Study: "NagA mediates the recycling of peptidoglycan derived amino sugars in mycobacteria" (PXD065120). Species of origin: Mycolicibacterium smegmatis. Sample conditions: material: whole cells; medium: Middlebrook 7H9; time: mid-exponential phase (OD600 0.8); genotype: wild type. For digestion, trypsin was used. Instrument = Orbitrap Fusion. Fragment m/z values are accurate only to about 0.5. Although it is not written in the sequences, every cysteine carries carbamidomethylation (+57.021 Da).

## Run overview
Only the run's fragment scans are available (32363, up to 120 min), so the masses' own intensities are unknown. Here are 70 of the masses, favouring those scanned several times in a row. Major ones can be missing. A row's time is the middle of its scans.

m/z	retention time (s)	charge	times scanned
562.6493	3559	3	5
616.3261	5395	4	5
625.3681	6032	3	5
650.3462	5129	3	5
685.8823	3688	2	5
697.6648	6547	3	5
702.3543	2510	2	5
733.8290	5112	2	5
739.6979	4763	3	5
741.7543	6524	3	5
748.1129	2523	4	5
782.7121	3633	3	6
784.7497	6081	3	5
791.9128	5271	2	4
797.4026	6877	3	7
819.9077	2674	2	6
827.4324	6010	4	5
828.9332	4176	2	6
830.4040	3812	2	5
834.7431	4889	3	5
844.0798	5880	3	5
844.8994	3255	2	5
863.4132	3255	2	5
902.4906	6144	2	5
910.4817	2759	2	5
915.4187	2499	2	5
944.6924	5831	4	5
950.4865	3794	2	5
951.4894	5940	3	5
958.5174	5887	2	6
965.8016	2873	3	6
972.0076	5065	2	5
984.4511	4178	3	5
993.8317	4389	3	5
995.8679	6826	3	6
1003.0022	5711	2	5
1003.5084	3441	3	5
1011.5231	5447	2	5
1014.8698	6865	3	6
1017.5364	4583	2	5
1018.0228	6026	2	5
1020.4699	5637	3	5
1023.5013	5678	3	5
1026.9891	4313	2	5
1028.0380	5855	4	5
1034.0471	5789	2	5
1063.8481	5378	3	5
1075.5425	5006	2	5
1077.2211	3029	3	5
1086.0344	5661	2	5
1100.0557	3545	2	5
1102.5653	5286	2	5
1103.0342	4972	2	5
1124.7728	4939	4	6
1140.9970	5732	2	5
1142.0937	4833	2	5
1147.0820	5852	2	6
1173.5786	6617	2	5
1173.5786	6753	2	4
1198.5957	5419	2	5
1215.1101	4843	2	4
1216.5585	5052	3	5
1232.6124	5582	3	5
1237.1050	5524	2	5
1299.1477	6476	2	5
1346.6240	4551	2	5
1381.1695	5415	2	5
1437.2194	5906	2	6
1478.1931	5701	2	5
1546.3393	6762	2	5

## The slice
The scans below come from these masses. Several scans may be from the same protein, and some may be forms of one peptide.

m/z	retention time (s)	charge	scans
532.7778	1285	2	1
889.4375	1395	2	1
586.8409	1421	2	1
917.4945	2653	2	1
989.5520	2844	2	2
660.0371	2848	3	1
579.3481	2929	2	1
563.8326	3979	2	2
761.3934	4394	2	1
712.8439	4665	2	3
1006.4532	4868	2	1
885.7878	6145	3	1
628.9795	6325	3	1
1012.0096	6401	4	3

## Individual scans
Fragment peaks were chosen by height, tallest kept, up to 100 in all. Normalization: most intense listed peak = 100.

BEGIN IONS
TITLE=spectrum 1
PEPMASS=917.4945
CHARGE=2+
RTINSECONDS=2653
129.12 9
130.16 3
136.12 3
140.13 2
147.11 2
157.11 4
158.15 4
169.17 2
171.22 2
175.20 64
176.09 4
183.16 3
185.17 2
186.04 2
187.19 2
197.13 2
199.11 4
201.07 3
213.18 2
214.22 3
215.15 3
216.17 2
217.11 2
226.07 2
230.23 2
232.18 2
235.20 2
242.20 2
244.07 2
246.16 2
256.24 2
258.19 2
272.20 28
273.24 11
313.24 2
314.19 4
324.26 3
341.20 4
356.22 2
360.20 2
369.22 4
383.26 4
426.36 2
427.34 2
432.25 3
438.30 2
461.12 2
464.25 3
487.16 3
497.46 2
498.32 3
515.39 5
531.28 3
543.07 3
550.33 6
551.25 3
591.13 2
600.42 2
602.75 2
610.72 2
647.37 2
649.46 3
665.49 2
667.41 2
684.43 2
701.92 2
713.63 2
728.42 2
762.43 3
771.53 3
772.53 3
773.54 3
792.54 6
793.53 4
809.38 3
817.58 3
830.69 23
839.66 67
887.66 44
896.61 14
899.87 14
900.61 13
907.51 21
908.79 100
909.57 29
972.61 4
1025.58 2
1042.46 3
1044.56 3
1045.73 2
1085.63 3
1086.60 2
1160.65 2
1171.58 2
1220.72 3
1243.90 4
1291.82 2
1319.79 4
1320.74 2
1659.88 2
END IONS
Proposed sequence: RTYELEDVTIVPSRR
Assignment confidence: confident, 99%
Protein: Uncharacterized oxidoreductase MSMEG_1603/MSMEI_1564 (MSMEG_1603, A0QSU4)
Ions assigned: [(175.20, "y1 +R"), (515.39, "y4 +PSR"), (839.66, "y14 2+"), (258.19, "b2 +RT"), (550.33, "b4 +YE"), (792.54, "b6 +LE"), (907.51, "b7 +D"), (1220.72, "b10 +VTI"), (1319.79, "b11 +V"), (157.11, "y1-H2O"), (313.24, "y2-H2O"), (314.19, "y2-NH3"), (497.46, "y4-H2O"), (498.32, "y4-NH3"), (1025.58, "y9-NH3"), (129.12, "a1"), (230.23, "a2"), (830.69, "b14 2+ or y14-H2O 2+"), (908.79, "precursor-H2O 2+"), (136.12, "Imm-Y"), (793.53, "b6 isotope"), (1320.74, "b11 isotope")]

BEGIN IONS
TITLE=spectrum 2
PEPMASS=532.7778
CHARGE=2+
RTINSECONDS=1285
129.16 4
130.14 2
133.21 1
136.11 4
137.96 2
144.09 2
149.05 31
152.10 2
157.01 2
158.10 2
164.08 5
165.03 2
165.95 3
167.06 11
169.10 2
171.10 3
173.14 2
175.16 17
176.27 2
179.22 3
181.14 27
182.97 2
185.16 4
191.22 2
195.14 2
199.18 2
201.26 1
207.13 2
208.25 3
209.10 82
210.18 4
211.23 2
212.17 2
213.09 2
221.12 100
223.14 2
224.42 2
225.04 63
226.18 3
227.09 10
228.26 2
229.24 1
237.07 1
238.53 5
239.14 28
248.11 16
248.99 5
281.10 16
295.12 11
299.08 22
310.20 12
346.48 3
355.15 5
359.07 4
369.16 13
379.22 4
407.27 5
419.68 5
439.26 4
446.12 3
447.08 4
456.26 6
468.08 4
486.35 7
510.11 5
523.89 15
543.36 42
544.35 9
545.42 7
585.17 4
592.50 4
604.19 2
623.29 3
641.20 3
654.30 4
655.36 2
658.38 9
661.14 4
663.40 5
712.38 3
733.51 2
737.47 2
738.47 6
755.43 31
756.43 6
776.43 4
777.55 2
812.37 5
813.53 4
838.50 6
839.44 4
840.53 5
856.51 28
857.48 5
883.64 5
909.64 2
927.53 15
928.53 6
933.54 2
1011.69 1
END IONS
Proposed sequence: HATPDSPAIR
Assignment confidence: confident, 99%
Protein: Rhamnulose-1-phosphate aldolase/alcohol dehydrogenase (rhaD, A0QQ13)
Ions assigned: [(175.16, "y1 +R"), (456.26, "y4 +PAI"), (543.36, "y5 +S"), (658.38, "y6 +D"), (755.43, "y7 +P"), (856.51, "y8 +T"), (927.53, "y9 +A"), (209.10, "b2 +HA"), (310.20, "b3 +T"), (407.27, "b4 +P"), (158.10, "y1-NH3"), (439.26, "y4-NH3"), (737.47, "y7-H2O"), (738.47, "y7-NH3"), (838.50, "y8-H2O"), (181.14, "a2"), (379.22, "a4"), (523.89, "precursor-H2O 2+"), (544.35, "y5 isotope"), (756.43, "y7 isotope"), (857.48, "y8 isotope"), (928.53, "y9 isotope")]

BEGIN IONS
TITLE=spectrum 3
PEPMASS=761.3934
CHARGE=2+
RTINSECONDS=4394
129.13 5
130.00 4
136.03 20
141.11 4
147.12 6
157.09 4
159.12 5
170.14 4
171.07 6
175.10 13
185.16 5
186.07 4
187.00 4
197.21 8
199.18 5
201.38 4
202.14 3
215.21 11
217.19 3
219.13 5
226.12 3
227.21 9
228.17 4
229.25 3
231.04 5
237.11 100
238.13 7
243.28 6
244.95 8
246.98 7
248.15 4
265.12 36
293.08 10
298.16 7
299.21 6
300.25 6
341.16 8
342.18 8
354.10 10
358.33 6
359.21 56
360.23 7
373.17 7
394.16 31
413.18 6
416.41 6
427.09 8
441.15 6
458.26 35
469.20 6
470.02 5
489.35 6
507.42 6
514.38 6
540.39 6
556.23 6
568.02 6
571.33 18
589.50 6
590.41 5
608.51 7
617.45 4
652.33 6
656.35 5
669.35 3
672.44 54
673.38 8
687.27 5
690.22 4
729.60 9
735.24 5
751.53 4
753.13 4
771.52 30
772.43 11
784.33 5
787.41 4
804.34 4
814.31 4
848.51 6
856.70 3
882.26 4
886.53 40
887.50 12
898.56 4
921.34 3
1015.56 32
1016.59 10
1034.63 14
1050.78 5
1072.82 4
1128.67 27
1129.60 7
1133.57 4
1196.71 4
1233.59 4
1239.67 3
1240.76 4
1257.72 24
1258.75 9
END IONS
Proposed sequence: TYELEDVTIVPSR
Assignment confidence: confident, 99%
Protein: Uncharacterized oxidoreductase MSMEG_1603/MSMEI_1564 (MSMEG_1603, A0QSU4)
Ions assigned: [(175.10, "y1 +R"), (359.21, "y3 +PS"), (458.26, "y4 +V"), (571.33, "y5 +I"), (672.44, "y6 +T"), (771.52, "y7 +V"), (886.53, "y8 +D"), (1015.56, "y9 +E"), (1128.67, "y10 +L"), (1257.72, "y11 +E"), (265.12, "b2 +TY"), (394.16, "b3 +E"), (157.09, "y1-H2O"), (341.16, "y3-H2O"), (1239.67, "y11-H2O"), (237.11, "a2"), (136.03, "Imm-Y"), (360.23, "y3 isotope"), (673.38, "y6 isotope"), (772.43, "y7 isotope"), (887.50, "y8 isotope"), (1016.59, "y9 isotope"), (1129.60, "y10 isotope"), (1258.75, "y11 isotope")]

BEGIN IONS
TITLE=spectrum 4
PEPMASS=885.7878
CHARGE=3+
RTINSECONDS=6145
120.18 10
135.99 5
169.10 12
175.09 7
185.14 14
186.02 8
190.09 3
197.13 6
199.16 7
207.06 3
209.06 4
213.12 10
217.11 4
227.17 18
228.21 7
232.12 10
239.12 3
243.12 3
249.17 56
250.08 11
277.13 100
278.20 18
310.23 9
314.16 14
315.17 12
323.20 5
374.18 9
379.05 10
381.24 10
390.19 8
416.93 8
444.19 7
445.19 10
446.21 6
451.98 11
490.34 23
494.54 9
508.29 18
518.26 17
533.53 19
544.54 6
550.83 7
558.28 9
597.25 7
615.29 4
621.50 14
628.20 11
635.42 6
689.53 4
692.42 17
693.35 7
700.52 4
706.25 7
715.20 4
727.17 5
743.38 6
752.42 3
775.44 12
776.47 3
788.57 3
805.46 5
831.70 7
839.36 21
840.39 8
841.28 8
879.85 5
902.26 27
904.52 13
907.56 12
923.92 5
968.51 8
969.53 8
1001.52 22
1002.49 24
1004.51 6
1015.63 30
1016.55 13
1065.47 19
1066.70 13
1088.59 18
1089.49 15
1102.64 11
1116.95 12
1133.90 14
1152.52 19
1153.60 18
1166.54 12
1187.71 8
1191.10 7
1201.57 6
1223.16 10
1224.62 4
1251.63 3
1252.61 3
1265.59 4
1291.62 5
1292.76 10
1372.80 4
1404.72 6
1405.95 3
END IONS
Proposed sequence: FEIPVIAHPTDALVSPEFAIEM[+15.9949]GR
Assignment confidence: confident, 99%
Protein: Uncharacterized oxidoreductase MSMEG_1603/MSMEI_1564 (MSMEG_1603, A0QSU4)
Ions assigned: [(175.09, "y1 +R"), (232.12, "y2 +G"), (379.05, "y3 +M[+15.9949]"), (190.09, "y3 2+"), (508.29, "y4 +E"), (621.50, "y5 +I"), (692.42, "y6 +A"), (839.36, "y7 +F"), (968.51, "y8 +E"), (1065.47, "y9 +P"), (533.53, "y9 2+"), (1152.52, "y10 +S"), (1251.63, "y11 +V"), (1133.90, "y21 2+"), (277.13, "b2 +FE"), (390.19, "b3 +I"), (907.56, "b8"), (1004.51, "b9 +P"), (1291.62, "b12 +TDA"), (1404.72, "b13 +L"), (249.17, "a2"), (120.18, "Imm-F"), (693.35, "y6 isotope"), (840.39, "y7 isotope"), (1252.61, "y11 isotope")]

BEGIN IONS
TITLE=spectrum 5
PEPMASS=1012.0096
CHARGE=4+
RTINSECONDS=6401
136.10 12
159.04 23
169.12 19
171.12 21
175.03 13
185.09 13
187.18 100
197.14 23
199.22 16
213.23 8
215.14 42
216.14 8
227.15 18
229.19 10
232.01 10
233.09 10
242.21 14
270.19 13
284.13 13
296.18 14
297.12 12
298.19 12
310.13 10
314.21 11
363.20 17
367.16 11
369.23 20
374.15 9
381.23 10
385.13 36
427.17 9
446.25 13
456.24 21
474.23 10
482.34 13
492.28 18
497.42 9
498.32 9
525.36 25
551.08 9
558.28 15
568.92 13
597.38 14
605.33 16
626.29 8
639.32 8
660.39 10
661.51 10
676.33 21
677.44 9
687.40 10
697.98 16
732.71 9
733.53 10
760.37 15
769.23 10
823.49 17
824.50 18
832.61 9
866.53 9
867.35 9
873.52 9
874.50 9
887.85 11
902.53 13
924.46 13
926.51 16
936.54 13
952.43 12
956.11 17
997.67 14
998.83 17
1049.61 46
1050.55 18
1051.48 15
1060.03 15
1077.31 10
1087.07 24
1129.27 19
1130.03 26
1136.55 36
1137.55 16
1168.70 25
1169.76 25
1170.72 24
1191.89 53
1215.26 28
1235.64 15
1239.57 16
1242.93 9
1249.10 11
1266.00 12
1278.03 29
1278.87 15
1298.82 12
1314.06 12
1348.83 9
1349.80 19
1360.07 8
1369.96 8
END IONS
Proposed sequence: DVSTAWQLDAYRFEIPVIAHPTDALVSPEFAIEMGR
Assignment confidence: confident, 99%
Protein: Uncharacterized oxidoreductase MSMEG_1603/MSMEI_1564 (MSMEG_1603, A0QSU4)
Ions assigned: [(175.03, "y1 +R"), (232.01, "y2 +G"), (363.20, "y3 +M"), (492.28, "y4 +E"), (605.33, "y5 +I"), (676.33, "y6 +A"), (823.49, "y7 +F"), (952.43, "y8 +E"), (1049.61, "y9 +P"), (1136.55, "y10 +S"), (568.92, "y10 2+"), (1235.64, "y11 +V"), (1348.83, "y12 +L"), (1077.31, "y20 2+"), (215.14, "b2 +DV"), (474.23, "b5 +STA"), (660.39, "b6 +W"), (197.14, "b2-H2O"), (284.13, "b3-H2O"), (385.13, "b4-H2O"), (456.24, "b5-H2O"), (187.18, "a2"), (446.25, "a5"), (760.37, "a7"), (136.10, "Imm-Y"), (159.04, "Imm-W"), (677.44, "y6 isotope"), (1050.55, "y9 isotope"), (1137.55, "y10 isotope")]

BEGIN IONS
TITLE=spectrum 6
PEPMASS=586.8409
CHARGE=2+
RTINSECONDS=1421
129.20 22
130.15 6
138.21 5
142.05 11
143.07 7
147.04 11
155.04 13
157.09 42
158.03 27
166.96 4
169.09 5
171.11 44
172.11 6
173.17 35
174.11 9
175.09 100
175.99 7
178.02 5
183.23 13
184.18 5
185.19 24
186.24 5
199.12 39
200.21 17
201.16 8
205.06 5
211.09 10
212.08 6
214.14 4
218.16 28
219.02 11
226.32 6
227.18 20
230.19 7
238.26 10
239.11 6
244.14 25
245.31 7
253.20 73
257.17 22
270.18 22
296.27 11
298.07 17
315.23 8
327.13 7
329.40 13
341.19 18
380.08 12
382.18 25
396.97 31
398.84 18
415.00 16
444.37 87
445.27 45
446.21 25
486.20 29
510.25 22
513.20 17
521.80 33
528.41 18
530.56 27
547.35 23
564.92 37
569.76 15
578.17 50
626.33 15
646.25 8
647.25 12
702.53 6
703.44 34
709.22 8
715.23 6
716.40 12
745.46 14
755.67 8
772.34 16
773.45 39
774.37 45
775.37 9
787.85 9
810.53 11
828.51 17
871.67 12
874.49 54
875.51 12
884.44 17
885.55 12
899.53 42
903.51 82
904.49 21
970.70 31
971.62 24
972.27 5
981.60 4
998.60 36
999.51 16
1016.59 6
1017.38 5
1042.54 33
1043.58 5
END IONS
Proposed sequence: IREAGVTTAVR
Assignment confidence: confident, 99%
Protein: Uncharacterized oxidoreductase MSMEG_1603/MSMEI_1564 (MSMEG_1603, A0QSU4)
Ions assigned: [(175.09, "y1 +R"), (547.35, "y5"), (703.44, "y7 +GV"), (774.37, "y8 +A"), (903.51, "y9 +E"), (530.56, "y10 2+ +R"), (270.18, "b2 +IR"), (626.33, "b6"), (828.51, "b8 +TT"), (899.53, "b9 +A"), (998.60, "b10 +V"), (157.09, "y1-H2O"), (257.17, "y2-NH3"), (253.20, "b2-NH3"), (382.18, "b3-NH3"), (510.25, "b5-NH3"), (810.53, "b8-H2O"), (981.60, "b10-NH3"), (578.17, "precursor-H2O 2+"), (775.37, "y8 isotope"), (904.49, "y9 isotope"), (999.51, "b10 isotope")]

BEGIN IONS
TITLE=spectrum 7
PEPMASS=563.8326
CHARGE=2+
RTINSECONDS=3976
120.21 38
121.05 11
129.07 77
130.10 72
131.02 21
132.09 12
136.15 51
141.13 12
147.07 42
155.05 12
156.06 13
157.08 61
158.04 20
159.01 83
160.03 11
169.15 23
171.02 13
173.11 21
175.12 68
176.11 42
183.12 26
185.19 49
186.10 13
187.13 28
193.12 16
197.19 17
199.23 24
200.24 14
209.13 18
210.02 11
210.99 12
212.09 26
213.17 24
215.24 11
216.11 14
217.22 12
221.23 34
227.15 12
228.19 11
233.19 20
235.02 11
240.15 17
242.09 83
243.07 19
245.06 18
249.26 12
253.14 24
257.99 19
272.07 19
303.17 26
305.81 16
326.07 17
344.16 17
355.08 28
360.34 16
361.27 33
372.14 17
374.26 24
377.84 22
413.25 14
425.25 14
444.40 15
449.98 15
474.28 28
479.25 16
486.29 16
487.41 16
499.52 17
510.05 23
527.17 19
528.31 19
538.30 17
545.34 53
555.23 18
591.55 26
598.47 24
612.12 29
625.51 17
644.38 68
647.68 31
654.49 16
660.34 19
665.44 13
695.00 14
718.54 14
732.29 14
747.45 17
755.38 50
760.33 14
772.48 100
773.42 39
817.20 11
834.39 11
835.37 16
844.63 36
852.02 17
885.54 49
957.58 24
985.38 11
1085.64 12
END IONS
Proposed sequence: GALLQVALGER
Assignment confidence: confident, 99%
Protein: Uncharacterized oxidoreductase MSMEG_1603/MSMEI_1564 (MSMEG_1603, A0QSU4)
Ions assigned: [(175.12, "y1 +R"), (361.27, "y3 +GE"), (474.28, "y4 +L"), (545.34, "y5 +A"), (644.38, "y6 +V"), (772.48, "y7 +Q"), (885.54, "y8 +L"), (129.07, "b2 +GA"), (242.09, "b3 +L"), (157.08, "y1-H2O"), (344.16, "y3-NH3"), (528.31, "y5-NH3"), (773.42, "y7 isotope")]

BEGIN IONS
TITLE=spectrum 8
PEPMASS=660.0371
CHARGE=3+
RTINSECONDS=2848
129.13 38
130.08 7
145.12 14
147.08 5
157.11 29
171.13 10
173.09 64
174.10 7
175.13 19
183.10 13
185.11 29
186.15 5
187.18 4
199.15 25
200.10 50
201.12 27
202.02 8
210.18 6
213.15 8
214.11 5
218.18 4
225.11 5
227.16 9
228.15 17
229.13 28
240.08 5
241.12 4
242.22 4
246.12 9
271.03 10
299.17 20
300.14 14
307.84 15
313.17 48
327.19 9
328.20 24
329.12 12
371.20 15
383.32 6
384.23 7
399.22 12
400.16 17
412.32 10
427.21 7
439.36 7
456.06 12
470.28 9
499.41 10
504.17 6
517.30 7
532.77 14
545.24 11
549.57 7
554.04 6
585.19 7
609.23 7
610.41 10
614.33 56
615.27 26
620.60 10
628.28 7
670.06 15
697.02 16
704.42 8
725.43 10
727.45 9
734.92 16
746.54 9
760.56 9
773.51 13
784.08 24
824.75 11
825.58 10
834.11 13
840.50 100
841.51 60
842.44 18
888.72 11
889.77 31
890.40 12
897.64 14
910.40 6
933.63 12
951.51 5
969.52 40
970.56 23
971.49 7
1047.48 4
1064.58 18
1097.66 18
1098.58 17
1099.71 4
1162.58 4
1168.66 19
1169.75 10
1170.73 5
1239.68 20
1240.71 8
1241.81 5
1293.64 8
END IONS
Proposed sequence: IAQVVEVAAKEPEPSAAIR
Assignment confidence: confident, 99%
Protein: Uncharacterized oxidoreductase MSMEG_1603/MSMEI_1564 (MSMEG_1603, A0QSU4)
Ions assigned: [(175.13, "y1 +R"), (517.30, "y5"), (614.33, "y6 +P"), (307.84, "y6 2+"), (840.50, "y8 +PE"), (969.52, "y9 +E"), (1097.66, "y10 +K"), (549.57, "y10 2+"), (1168.66, "y11 +A"), (1239.68, "y12 +A"), (620.60, "y12 2+"), (670.06, "y13 2+ +V"), (784.08, "y15 2+ +VE"), (897.64, "y17 2+ +QV"), (185.11, "b2 +IA"), (313.17, "b3 +Q"), (951.51, "y9-H2O"), (157.11, "a2 or y1-H2O"), (412.32, "b4 or y4-H2O"), (725.43, "y7-H2O or y14-H2O 2+"), (615.27, "y6 isotope"), (841.51, "y8 isotope"), (970.56, "y9 isotope"), (1169.75, "y11 isotope"), (1240.71, "y12 isotope")]

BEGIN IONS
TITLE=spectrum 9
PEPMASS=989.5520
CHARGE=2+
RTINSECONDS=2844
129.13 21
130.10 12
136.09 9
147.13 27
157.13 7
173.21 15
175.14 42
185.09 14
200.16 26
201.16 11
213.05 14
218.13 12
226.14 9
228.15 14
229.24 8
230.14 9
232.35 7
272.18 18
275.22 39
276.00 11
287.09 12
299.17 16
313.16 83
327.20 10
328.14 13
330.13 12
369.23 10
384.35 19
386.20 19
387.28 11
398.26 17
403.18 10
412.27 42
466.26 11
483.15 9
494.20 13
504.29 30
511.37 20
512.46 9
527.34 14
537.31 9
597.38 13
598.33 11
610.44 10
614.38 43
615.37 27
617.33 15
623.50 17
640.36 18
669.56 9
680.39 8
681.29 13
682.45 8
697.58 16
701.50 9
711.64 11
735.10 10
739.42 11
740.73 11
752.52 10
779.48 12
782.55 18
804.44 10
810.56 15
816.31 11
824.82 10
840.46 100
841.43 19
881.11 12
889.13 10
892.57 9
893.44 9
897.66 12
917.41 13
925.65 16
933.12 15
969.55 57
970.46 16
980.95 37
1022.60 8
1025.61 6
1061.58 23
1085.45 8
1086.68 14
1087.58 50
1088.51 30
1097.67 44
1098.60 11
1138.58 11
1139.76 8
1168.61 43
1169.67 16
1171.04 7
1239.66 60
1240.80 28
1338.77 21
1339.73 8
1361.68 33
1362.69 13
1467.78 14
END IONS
The same neutral mass as scan 8, in a different charge state and at about the same time. The peaks in common include scan 8's y1, y6, y8, y9, y10, y11, y12 and y17 2+.
Proposed sequence: IAQVVEVAAKEPEPSAAIR
Assignment confidence: confident, 99%
Protein: Uncharacterized oxidoreductase MSMEG_1603/MSMEI_1564 (MSMEG_1603, A0QSU4)
Ions assigned: [(175.14, "y1 +R"), (614.38, "y6"), (840.46, "y8 +PE"), (969.55, "y9 +E"), (1097.67, "y10 +K"), (1168.61, "y11 +A"), (1239.66, "y12 +A"), (1338.77, "y13 +V"), (1467.78, "y14 +E"), (897.66, "y17 2+ +QVV"), (933.12, "y18 2+ +A"), (185.09, "b2 +IA"), (313.16, "b3 +Q"), (412.27, "b4 +V"), (511.37, "b5 +V"), (640.36, "b6 +E"), (739.42, "b7 +V"), (810.56, "b8 +A"), (1138.58, "b11 +AKE"), (597.38, "y6-NH3"), (384.35, "a4"), (782.55, "a8"), (980.95, "precursor-H2O 2+"), (841.43, "y8 isotope"), (970.46, "y9 isotope"), (1098.60, "y10 isotope"), (1139.76, "b11 isotope"), (1169.67, "y11 isotope"), (1240.80, "y12 isotope"), (1339.73, "y13 isotope")]

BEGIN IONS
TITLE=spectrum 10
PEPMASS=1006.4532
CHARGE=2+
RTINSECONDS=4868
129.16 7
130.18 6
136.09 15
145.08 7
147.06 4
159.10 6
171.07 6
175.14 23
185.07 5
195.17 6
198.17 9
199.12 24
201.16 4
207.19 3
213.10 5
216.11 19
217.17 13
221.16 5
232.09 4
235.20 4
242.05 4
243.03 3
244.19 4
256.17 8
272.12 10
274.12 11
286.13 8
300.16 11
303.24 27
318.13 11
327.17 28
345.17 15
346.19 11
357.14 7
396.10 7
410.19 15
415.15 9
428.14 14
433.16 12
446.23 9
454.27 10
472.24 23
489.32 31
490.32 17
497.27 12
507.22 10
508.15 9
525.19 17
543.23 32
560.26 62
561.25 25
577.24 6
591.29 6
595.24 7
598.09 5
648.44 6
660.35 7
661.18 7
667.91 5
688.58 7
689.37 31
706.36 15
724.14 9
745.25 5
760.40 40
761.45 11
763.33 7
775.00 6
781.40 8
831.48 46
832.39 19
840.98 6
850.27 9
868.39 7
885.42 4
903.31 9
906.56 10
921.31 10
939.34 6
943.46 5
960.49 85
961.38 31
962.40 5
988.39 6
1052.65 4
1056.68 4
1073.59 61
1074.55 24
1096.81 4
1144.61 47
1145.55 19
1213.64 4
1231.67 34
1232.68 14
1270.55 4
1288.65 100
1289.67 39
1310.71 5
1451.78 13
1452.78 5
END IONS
Proposed sequence: AGSETDYGSAIEAAEAWQR
Assignment confidence: confident, 99%
Protein: Phosphoribosyl isomerase A (priA, I7G8S0)
Ions assigned: [(175.14, "y1 +R"), (303.24, "y2 +Q"), (489.32, "y3 +W"), (560.26, "y4 +A"), (689.37, "y5 +E"), (760.40, "y6 +A"), (831.48, "y7 +A"), (960.49, "y8 +E"), (1073.59, "y9 +I"), (1144.61, "y10 +A"), (1231.67, "y11 +S"), (1288.65, "y12 +G"), (1451.78, "y13 +Y"), (129.16, "b2 +AG"), (216.11, "b3 +S"), (345.17, "b4 +E"), (446.23, "b5 +T"), (561.25, "b6 +D"), (781.40, "b8 +YG"), (868.39, "b9 +S"), (939.34, "b10 +A"), (286.13, "y2-NH3"), (472.24, "y3-NH3"), (943.46, "y8-NH3"), (1213.64, "y11-H2O"), (1270.55, "y12-H2O"), (198.17, "b3-H2O"), (199.12, "b3-NH3"), (327.17, "b4-H2O"), (428.14, "b5-H2O"), (543.23, "b6-H2O"), (706.36, "b7-H2O"), (763.33, "b8-H2O"), (850.27, "b9-H2O"), (921.31, "b10-H2O"), (136.09, "Imm-Y"), (159.10, "Imm-W"), (761.45, "y6 isotope"), (832.39, "y7 isotope"), (961.38, "y8 isotope"), (1074.55, "y9 isotope"), (1145.55, "y10 isotope"), (1232.68, "y11 isotope"), (1289.67, "y12 isotope")]

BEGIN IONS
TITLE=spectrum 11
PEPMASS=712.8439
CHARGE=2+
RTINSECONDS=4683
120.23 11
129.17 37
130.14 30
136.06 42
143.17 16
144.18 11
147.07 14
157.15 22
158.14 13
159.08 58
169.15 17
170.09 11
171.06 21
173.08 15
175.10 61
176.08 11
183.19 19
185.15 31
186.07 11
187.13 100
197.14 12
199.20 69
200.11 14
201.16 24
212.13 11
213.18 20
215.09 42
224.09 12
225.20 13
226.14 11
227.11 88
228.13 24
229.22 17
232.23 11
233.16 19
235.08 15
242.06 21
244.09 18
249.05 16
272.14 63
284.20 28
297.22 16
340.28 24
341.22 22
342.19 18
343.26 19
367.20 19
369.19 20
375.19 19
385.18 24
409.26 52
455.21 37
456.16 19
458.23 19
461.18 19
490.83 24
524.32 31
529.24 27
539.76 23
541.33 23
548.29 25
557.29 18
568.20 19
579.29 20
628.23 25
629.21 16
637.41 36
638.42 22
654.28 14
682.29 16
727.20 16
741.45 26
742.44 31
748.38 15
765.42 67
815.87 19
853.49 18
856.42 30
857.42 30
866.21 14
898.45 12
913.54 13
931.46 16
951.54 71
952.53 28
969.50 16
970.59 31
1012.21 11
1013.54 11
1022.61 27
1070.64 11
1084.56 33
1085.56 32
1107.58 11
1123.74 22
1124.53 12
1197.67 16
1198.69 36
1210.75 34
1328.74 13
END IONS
Proposed sequence: DVSTAWQLDAYR
Assignment confidence: confident, 99%
Protein: Uncharacterized oxidoreductase MSMEG_1603/MSMEI_1564 (MSMEG_1603, A0QSU4)
Ions assigned: [(175.10, "y1 +R"), (409.26, "y3 +AY"), (524.32, "y4 +D"), (637.41, "y5 +L"), (765.42, "y6 +Q"), (951.54, "y7 +W"), (1022.61, "y8 +A"), (1123.74, "y9 +T"), (1210.75, "y10 +S"), (215.09, "b2 +DV"), (157.15, "y1-H2O"), (748.38, "y6-NH3"), (197.14, "b2-H2O"), (284.20, "b3-H2O"), (385.18, "b4-H2O"), (187.13, "a2"), (375.19, "a4"), (136.06, "Imm-Y"), (159.08, "Imm-W"), (952.53, "y7 isotope")]

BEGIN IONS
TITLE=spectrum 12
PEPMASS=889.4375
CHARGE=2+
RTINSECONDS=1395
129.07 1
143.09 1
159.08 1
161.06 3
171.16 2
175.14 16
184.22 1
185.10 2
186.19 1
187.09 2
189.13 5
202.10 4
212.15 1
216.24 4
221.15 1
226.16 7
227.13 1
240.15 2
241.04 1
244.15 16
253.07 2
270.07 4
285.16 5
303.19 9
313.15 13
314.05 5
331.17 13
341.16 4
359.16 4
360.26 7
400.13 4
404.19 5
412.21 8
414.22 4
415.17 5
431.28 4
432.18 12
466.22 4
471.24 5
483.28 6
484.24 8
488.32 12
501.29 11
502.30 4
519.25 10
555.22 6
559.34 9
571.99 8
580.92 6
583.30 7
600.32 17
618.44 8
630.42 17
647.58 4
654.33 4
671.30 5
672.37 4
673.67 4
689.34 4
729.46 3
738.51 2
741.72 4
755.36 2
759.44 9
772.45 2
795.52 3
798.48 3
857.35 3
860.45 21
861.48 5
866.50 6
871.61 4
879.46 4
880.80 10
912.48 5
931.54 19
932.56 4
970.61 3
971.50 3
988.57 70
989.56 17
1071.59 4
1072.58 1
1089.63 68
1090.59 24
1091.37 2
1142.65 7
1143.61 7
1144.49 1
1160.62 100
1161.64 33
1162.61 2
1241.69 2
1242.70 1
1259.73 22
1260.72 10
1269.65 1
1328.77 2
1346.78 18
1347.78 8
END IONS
Proposed sequence: TSNESVATGATEAAGAGKR
Assignment confidence: confident, 99%
Protein: Phosphoribosyl isomerase A (priA, I7G8S0)
Ions assigned: [(175.14, "y1 +R"), (360.26, "y3 +GK"), (431.28, "y4 +A"), (488.32, "y5 +G"), (559.34, "y6 +A"), (630.42, "y7 +A"), (759.44, "y8 +E"), (860.45, "y9 +T"), (931.54, "y10 +A"), (988.57, "y11 +G"), (1089.63, "y12 +T"), (1160.62, "y13 +A"), (580.92, "y13 2+"), (1259.73, "y14 +V"), (1346.78, "y15 +S"), (795.52, "y17 2+ +NE"), (189.13, "b2 +TS"), (432.18, "b4 +NE"), (519.25, "b5 +S"), (618.44, "b6 +V"), (689.34, "b7 +A"), (471.24, "y5-NH3"), (970.61, "y11-H2O"), (971.50, "y11-NH3"), (1071.59, "y12-H2O"), (1142.65, "y13-H2O"), (1241.69, "y14-H2O"), (1328.77, "y15-H2O"), (171.16, "b2-H2O"), (285.16, "b3-H2O"), (414.22, "b4-H2O"), (415.17, "b4-NH3"), (501.29, "b5-H2O"), (600.32, "b6-H2O"), (671.30, "b7-H2O"), (772.45, "b8-H2O"), (161.06, "a2"), (404.19, "a4"), (303.19, "b3 or y2"), (880.80, "precursor-H2O 2+"), (861.48, "y9 isotope"), (932.56, "y10 isotope"), (989.56, "y11 isotope"), (1090.59, "y12 isotope"), (1161.64, "y13 isotope"), (1260.72, "y14 isotope"), (1347.78, "y15 isotope")]

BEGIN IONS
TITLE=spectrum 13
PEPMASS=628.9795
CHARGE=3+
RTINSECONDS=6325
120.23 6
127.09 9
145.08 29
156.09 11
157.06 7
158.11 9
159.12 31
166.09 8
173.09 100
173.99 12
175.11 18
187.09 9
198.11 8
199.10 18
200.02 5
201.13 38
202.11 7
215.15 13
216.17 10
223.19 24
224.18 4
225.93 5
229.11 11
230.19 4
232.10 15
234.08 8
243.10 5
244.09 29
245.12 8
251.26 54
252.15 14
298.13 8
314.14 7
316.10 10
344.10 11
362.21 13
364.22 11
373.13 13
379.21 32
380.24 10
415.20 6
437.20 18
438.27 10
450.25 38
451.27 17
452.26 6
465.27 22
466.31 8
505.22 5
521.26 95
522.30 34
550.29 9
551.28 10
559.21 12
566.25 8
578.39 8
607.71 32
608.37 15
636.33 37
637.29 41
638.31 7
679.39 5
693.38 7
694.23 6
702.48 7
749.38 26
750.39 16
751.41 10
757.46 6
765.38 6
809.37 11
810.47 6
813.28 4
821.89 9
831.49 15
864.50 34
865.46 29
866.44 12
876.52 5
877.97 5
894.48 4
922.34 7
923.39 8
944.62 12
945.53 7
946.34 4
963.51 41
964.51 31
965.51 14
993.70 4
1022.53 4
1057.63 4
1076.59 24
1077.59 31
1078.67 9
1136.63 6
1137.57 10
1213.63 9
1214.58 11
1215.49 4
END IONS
Proposed sequence: DGAEWIHLVDLDAAFGR
Assignment confidence: confident, 99%
Protein: Phosphoribosyl isomerase A (priA, I7G8S0)
Ions assigned: [(175.11, "y1 +R"), (232.10, "y2 +G"), (379.21, "y3 +F"), (450.25, "y4 +A"), (521.26, "y5 +A"), (636.33, "y6 +D"), (749.38, "y7 +L"), (864.50, "y8 +D"), (963.51, "y9 +V"), (1076.59, "y10 +L"), (1213.63, "y11 +H"), (607.71, "y11 2+"), (821.89, "y14 2+ +EWI"), (173.09, "b2 +DG"), (244.09, "b3 +A"), (373.13, "b4 +E"), (559.21, "b5 +W"), (809.37, "b7 +IH"), (922.34, "b8 +L"), (1136.63, "b10 +VD"), (158.11, "y1-NH3"), (215.15, "y2-NH3"), (362.21, "y3-NH3"), (876.52, "y16-H2O 2+"), (145.08, "a2"), (120.23, "Imm-F"), (159.12, "Imm-W"), (380.24, "y3 isotope"), (522.30, "y5 isotope"), (750.39, "y7 isotope"), (810.47, "b7 isotope"), (964.51, "y9 isotope")]

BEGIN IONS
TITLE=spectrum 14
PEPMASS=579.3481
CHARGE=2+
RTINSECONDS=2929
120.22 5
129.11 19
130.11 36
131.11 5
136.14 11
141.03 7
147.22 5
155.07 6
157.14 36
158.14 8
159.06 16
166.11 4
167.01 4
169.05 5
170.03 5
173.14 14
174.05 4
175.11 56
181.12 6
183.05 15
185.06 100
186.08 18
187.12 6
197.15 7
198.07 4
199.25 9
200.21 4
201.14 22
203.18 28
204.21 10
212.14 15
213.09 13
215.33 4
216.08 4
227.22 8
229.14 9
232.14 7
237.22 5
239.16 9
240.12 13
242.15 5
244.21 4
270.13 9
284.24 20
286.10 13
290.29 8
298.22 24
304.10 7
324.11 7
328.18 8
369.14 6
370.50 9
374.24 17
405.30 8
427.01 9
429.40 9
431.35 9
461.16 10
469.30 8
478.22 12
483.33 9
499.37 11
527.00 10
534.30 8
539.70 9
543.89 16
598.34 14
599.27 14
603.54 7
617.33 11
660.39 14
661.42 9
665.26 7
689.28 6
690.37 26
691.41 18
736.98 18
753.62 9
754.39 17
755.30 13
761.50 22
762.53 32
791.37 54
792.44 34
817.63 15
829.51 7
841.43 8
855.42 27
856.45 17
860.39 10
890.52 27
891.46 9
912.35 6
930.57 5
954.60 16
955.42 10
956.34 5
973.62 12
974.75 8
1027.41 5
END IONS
Proposed sequence: IALVTGAASGIGK
Assignment confidence: confident, 99%
Protein: Rhamnulose-1-phosphate aldolase/alcohol dehydrogenase (rhaD, A0QQ13)
Ions assigned: [(147.22, "y1 +K"), (374.24, "y4 +GIG"), (461.16, "y5 +S"), (660.39, "y8 +GAA"), (761.50, "y9 +T"), (860.39, "y10 +V"), (973.62, "y11 +L"), (185.06, "b2 +IA"), (298.22, "b3 +L"), (841.43, "b10"), (954.60, "b11 +I"), (129.11, "y1-H2O"), (130.11, "y1-NH3"), (157.14, "a2"), (270.13, "a3"), (955.42, "b11 isotope"), (974.75, "y11 isotope")]

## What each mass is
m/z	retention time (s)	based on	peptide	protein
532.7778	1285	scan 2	HATPDSPAIR	rhaD
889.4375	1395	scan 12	TSNESVATGATEAAGAGKR	priA
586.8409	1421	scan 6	IREAGVTTAVR	MSMEG_1603
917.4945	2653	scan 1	RTYELEDVTIVPSRR	MSMEG_1603
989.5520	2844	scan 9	IAQVVEVAAKEPEPSAAIR	MSMEG_1603
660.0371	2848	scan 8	IAQVVEVAAKEPEPSAAIR	MSMEG_1603
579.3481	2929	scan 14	IALVTGAASGIGK	rhaD
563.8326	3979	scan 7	GALLQVALGER	MSMEG_1603
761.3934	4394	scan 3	TYELEDVTIVPSR	MSMEG_1603
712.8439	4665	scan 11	DVSTAWQLDAYR	MSMEG_1603
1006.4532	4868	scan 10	AGSETDYGSAIEAAEAWQR	priA
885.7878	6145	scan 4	FEIPVIAHPTDALVSPEFAIEM[+15.9949]GR	MSMEG_1603
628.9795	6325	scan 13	DGAEWIHLVDLDAAFGR	priA
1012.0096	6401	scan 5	DVSTAWQLDAYRFEIPVIAHPTDALVSPEFAIEMGR	MSMEG_1603

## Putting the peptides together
- Scans 1, 3, 4, 5, 6, 7, 8, 9 and 11: 8 peptides of Uncharacterized oxidoreductase MSMEG_1603/MSMEI_1564 (MSMEG_1603, A0QSU4). These scans cover residues 12-26, 32-67, 90-108, 130-140 and 317-327 of its 375 residues.
- Scans 2 and 14: 2 peptides of Rhamnulose-1-phosphate aldolase/alcohol dehydrogenase (rhaD, A0QQ13). These scans cover residues 337-346 and 427-439 of its 684 residues.
- Scans 10, 12 and 13: 3 peptides of Phosphoribosyl isomerase A (priA, I7G8S0). These scans cover residues 2-20 and 43-78 of its 264 residues.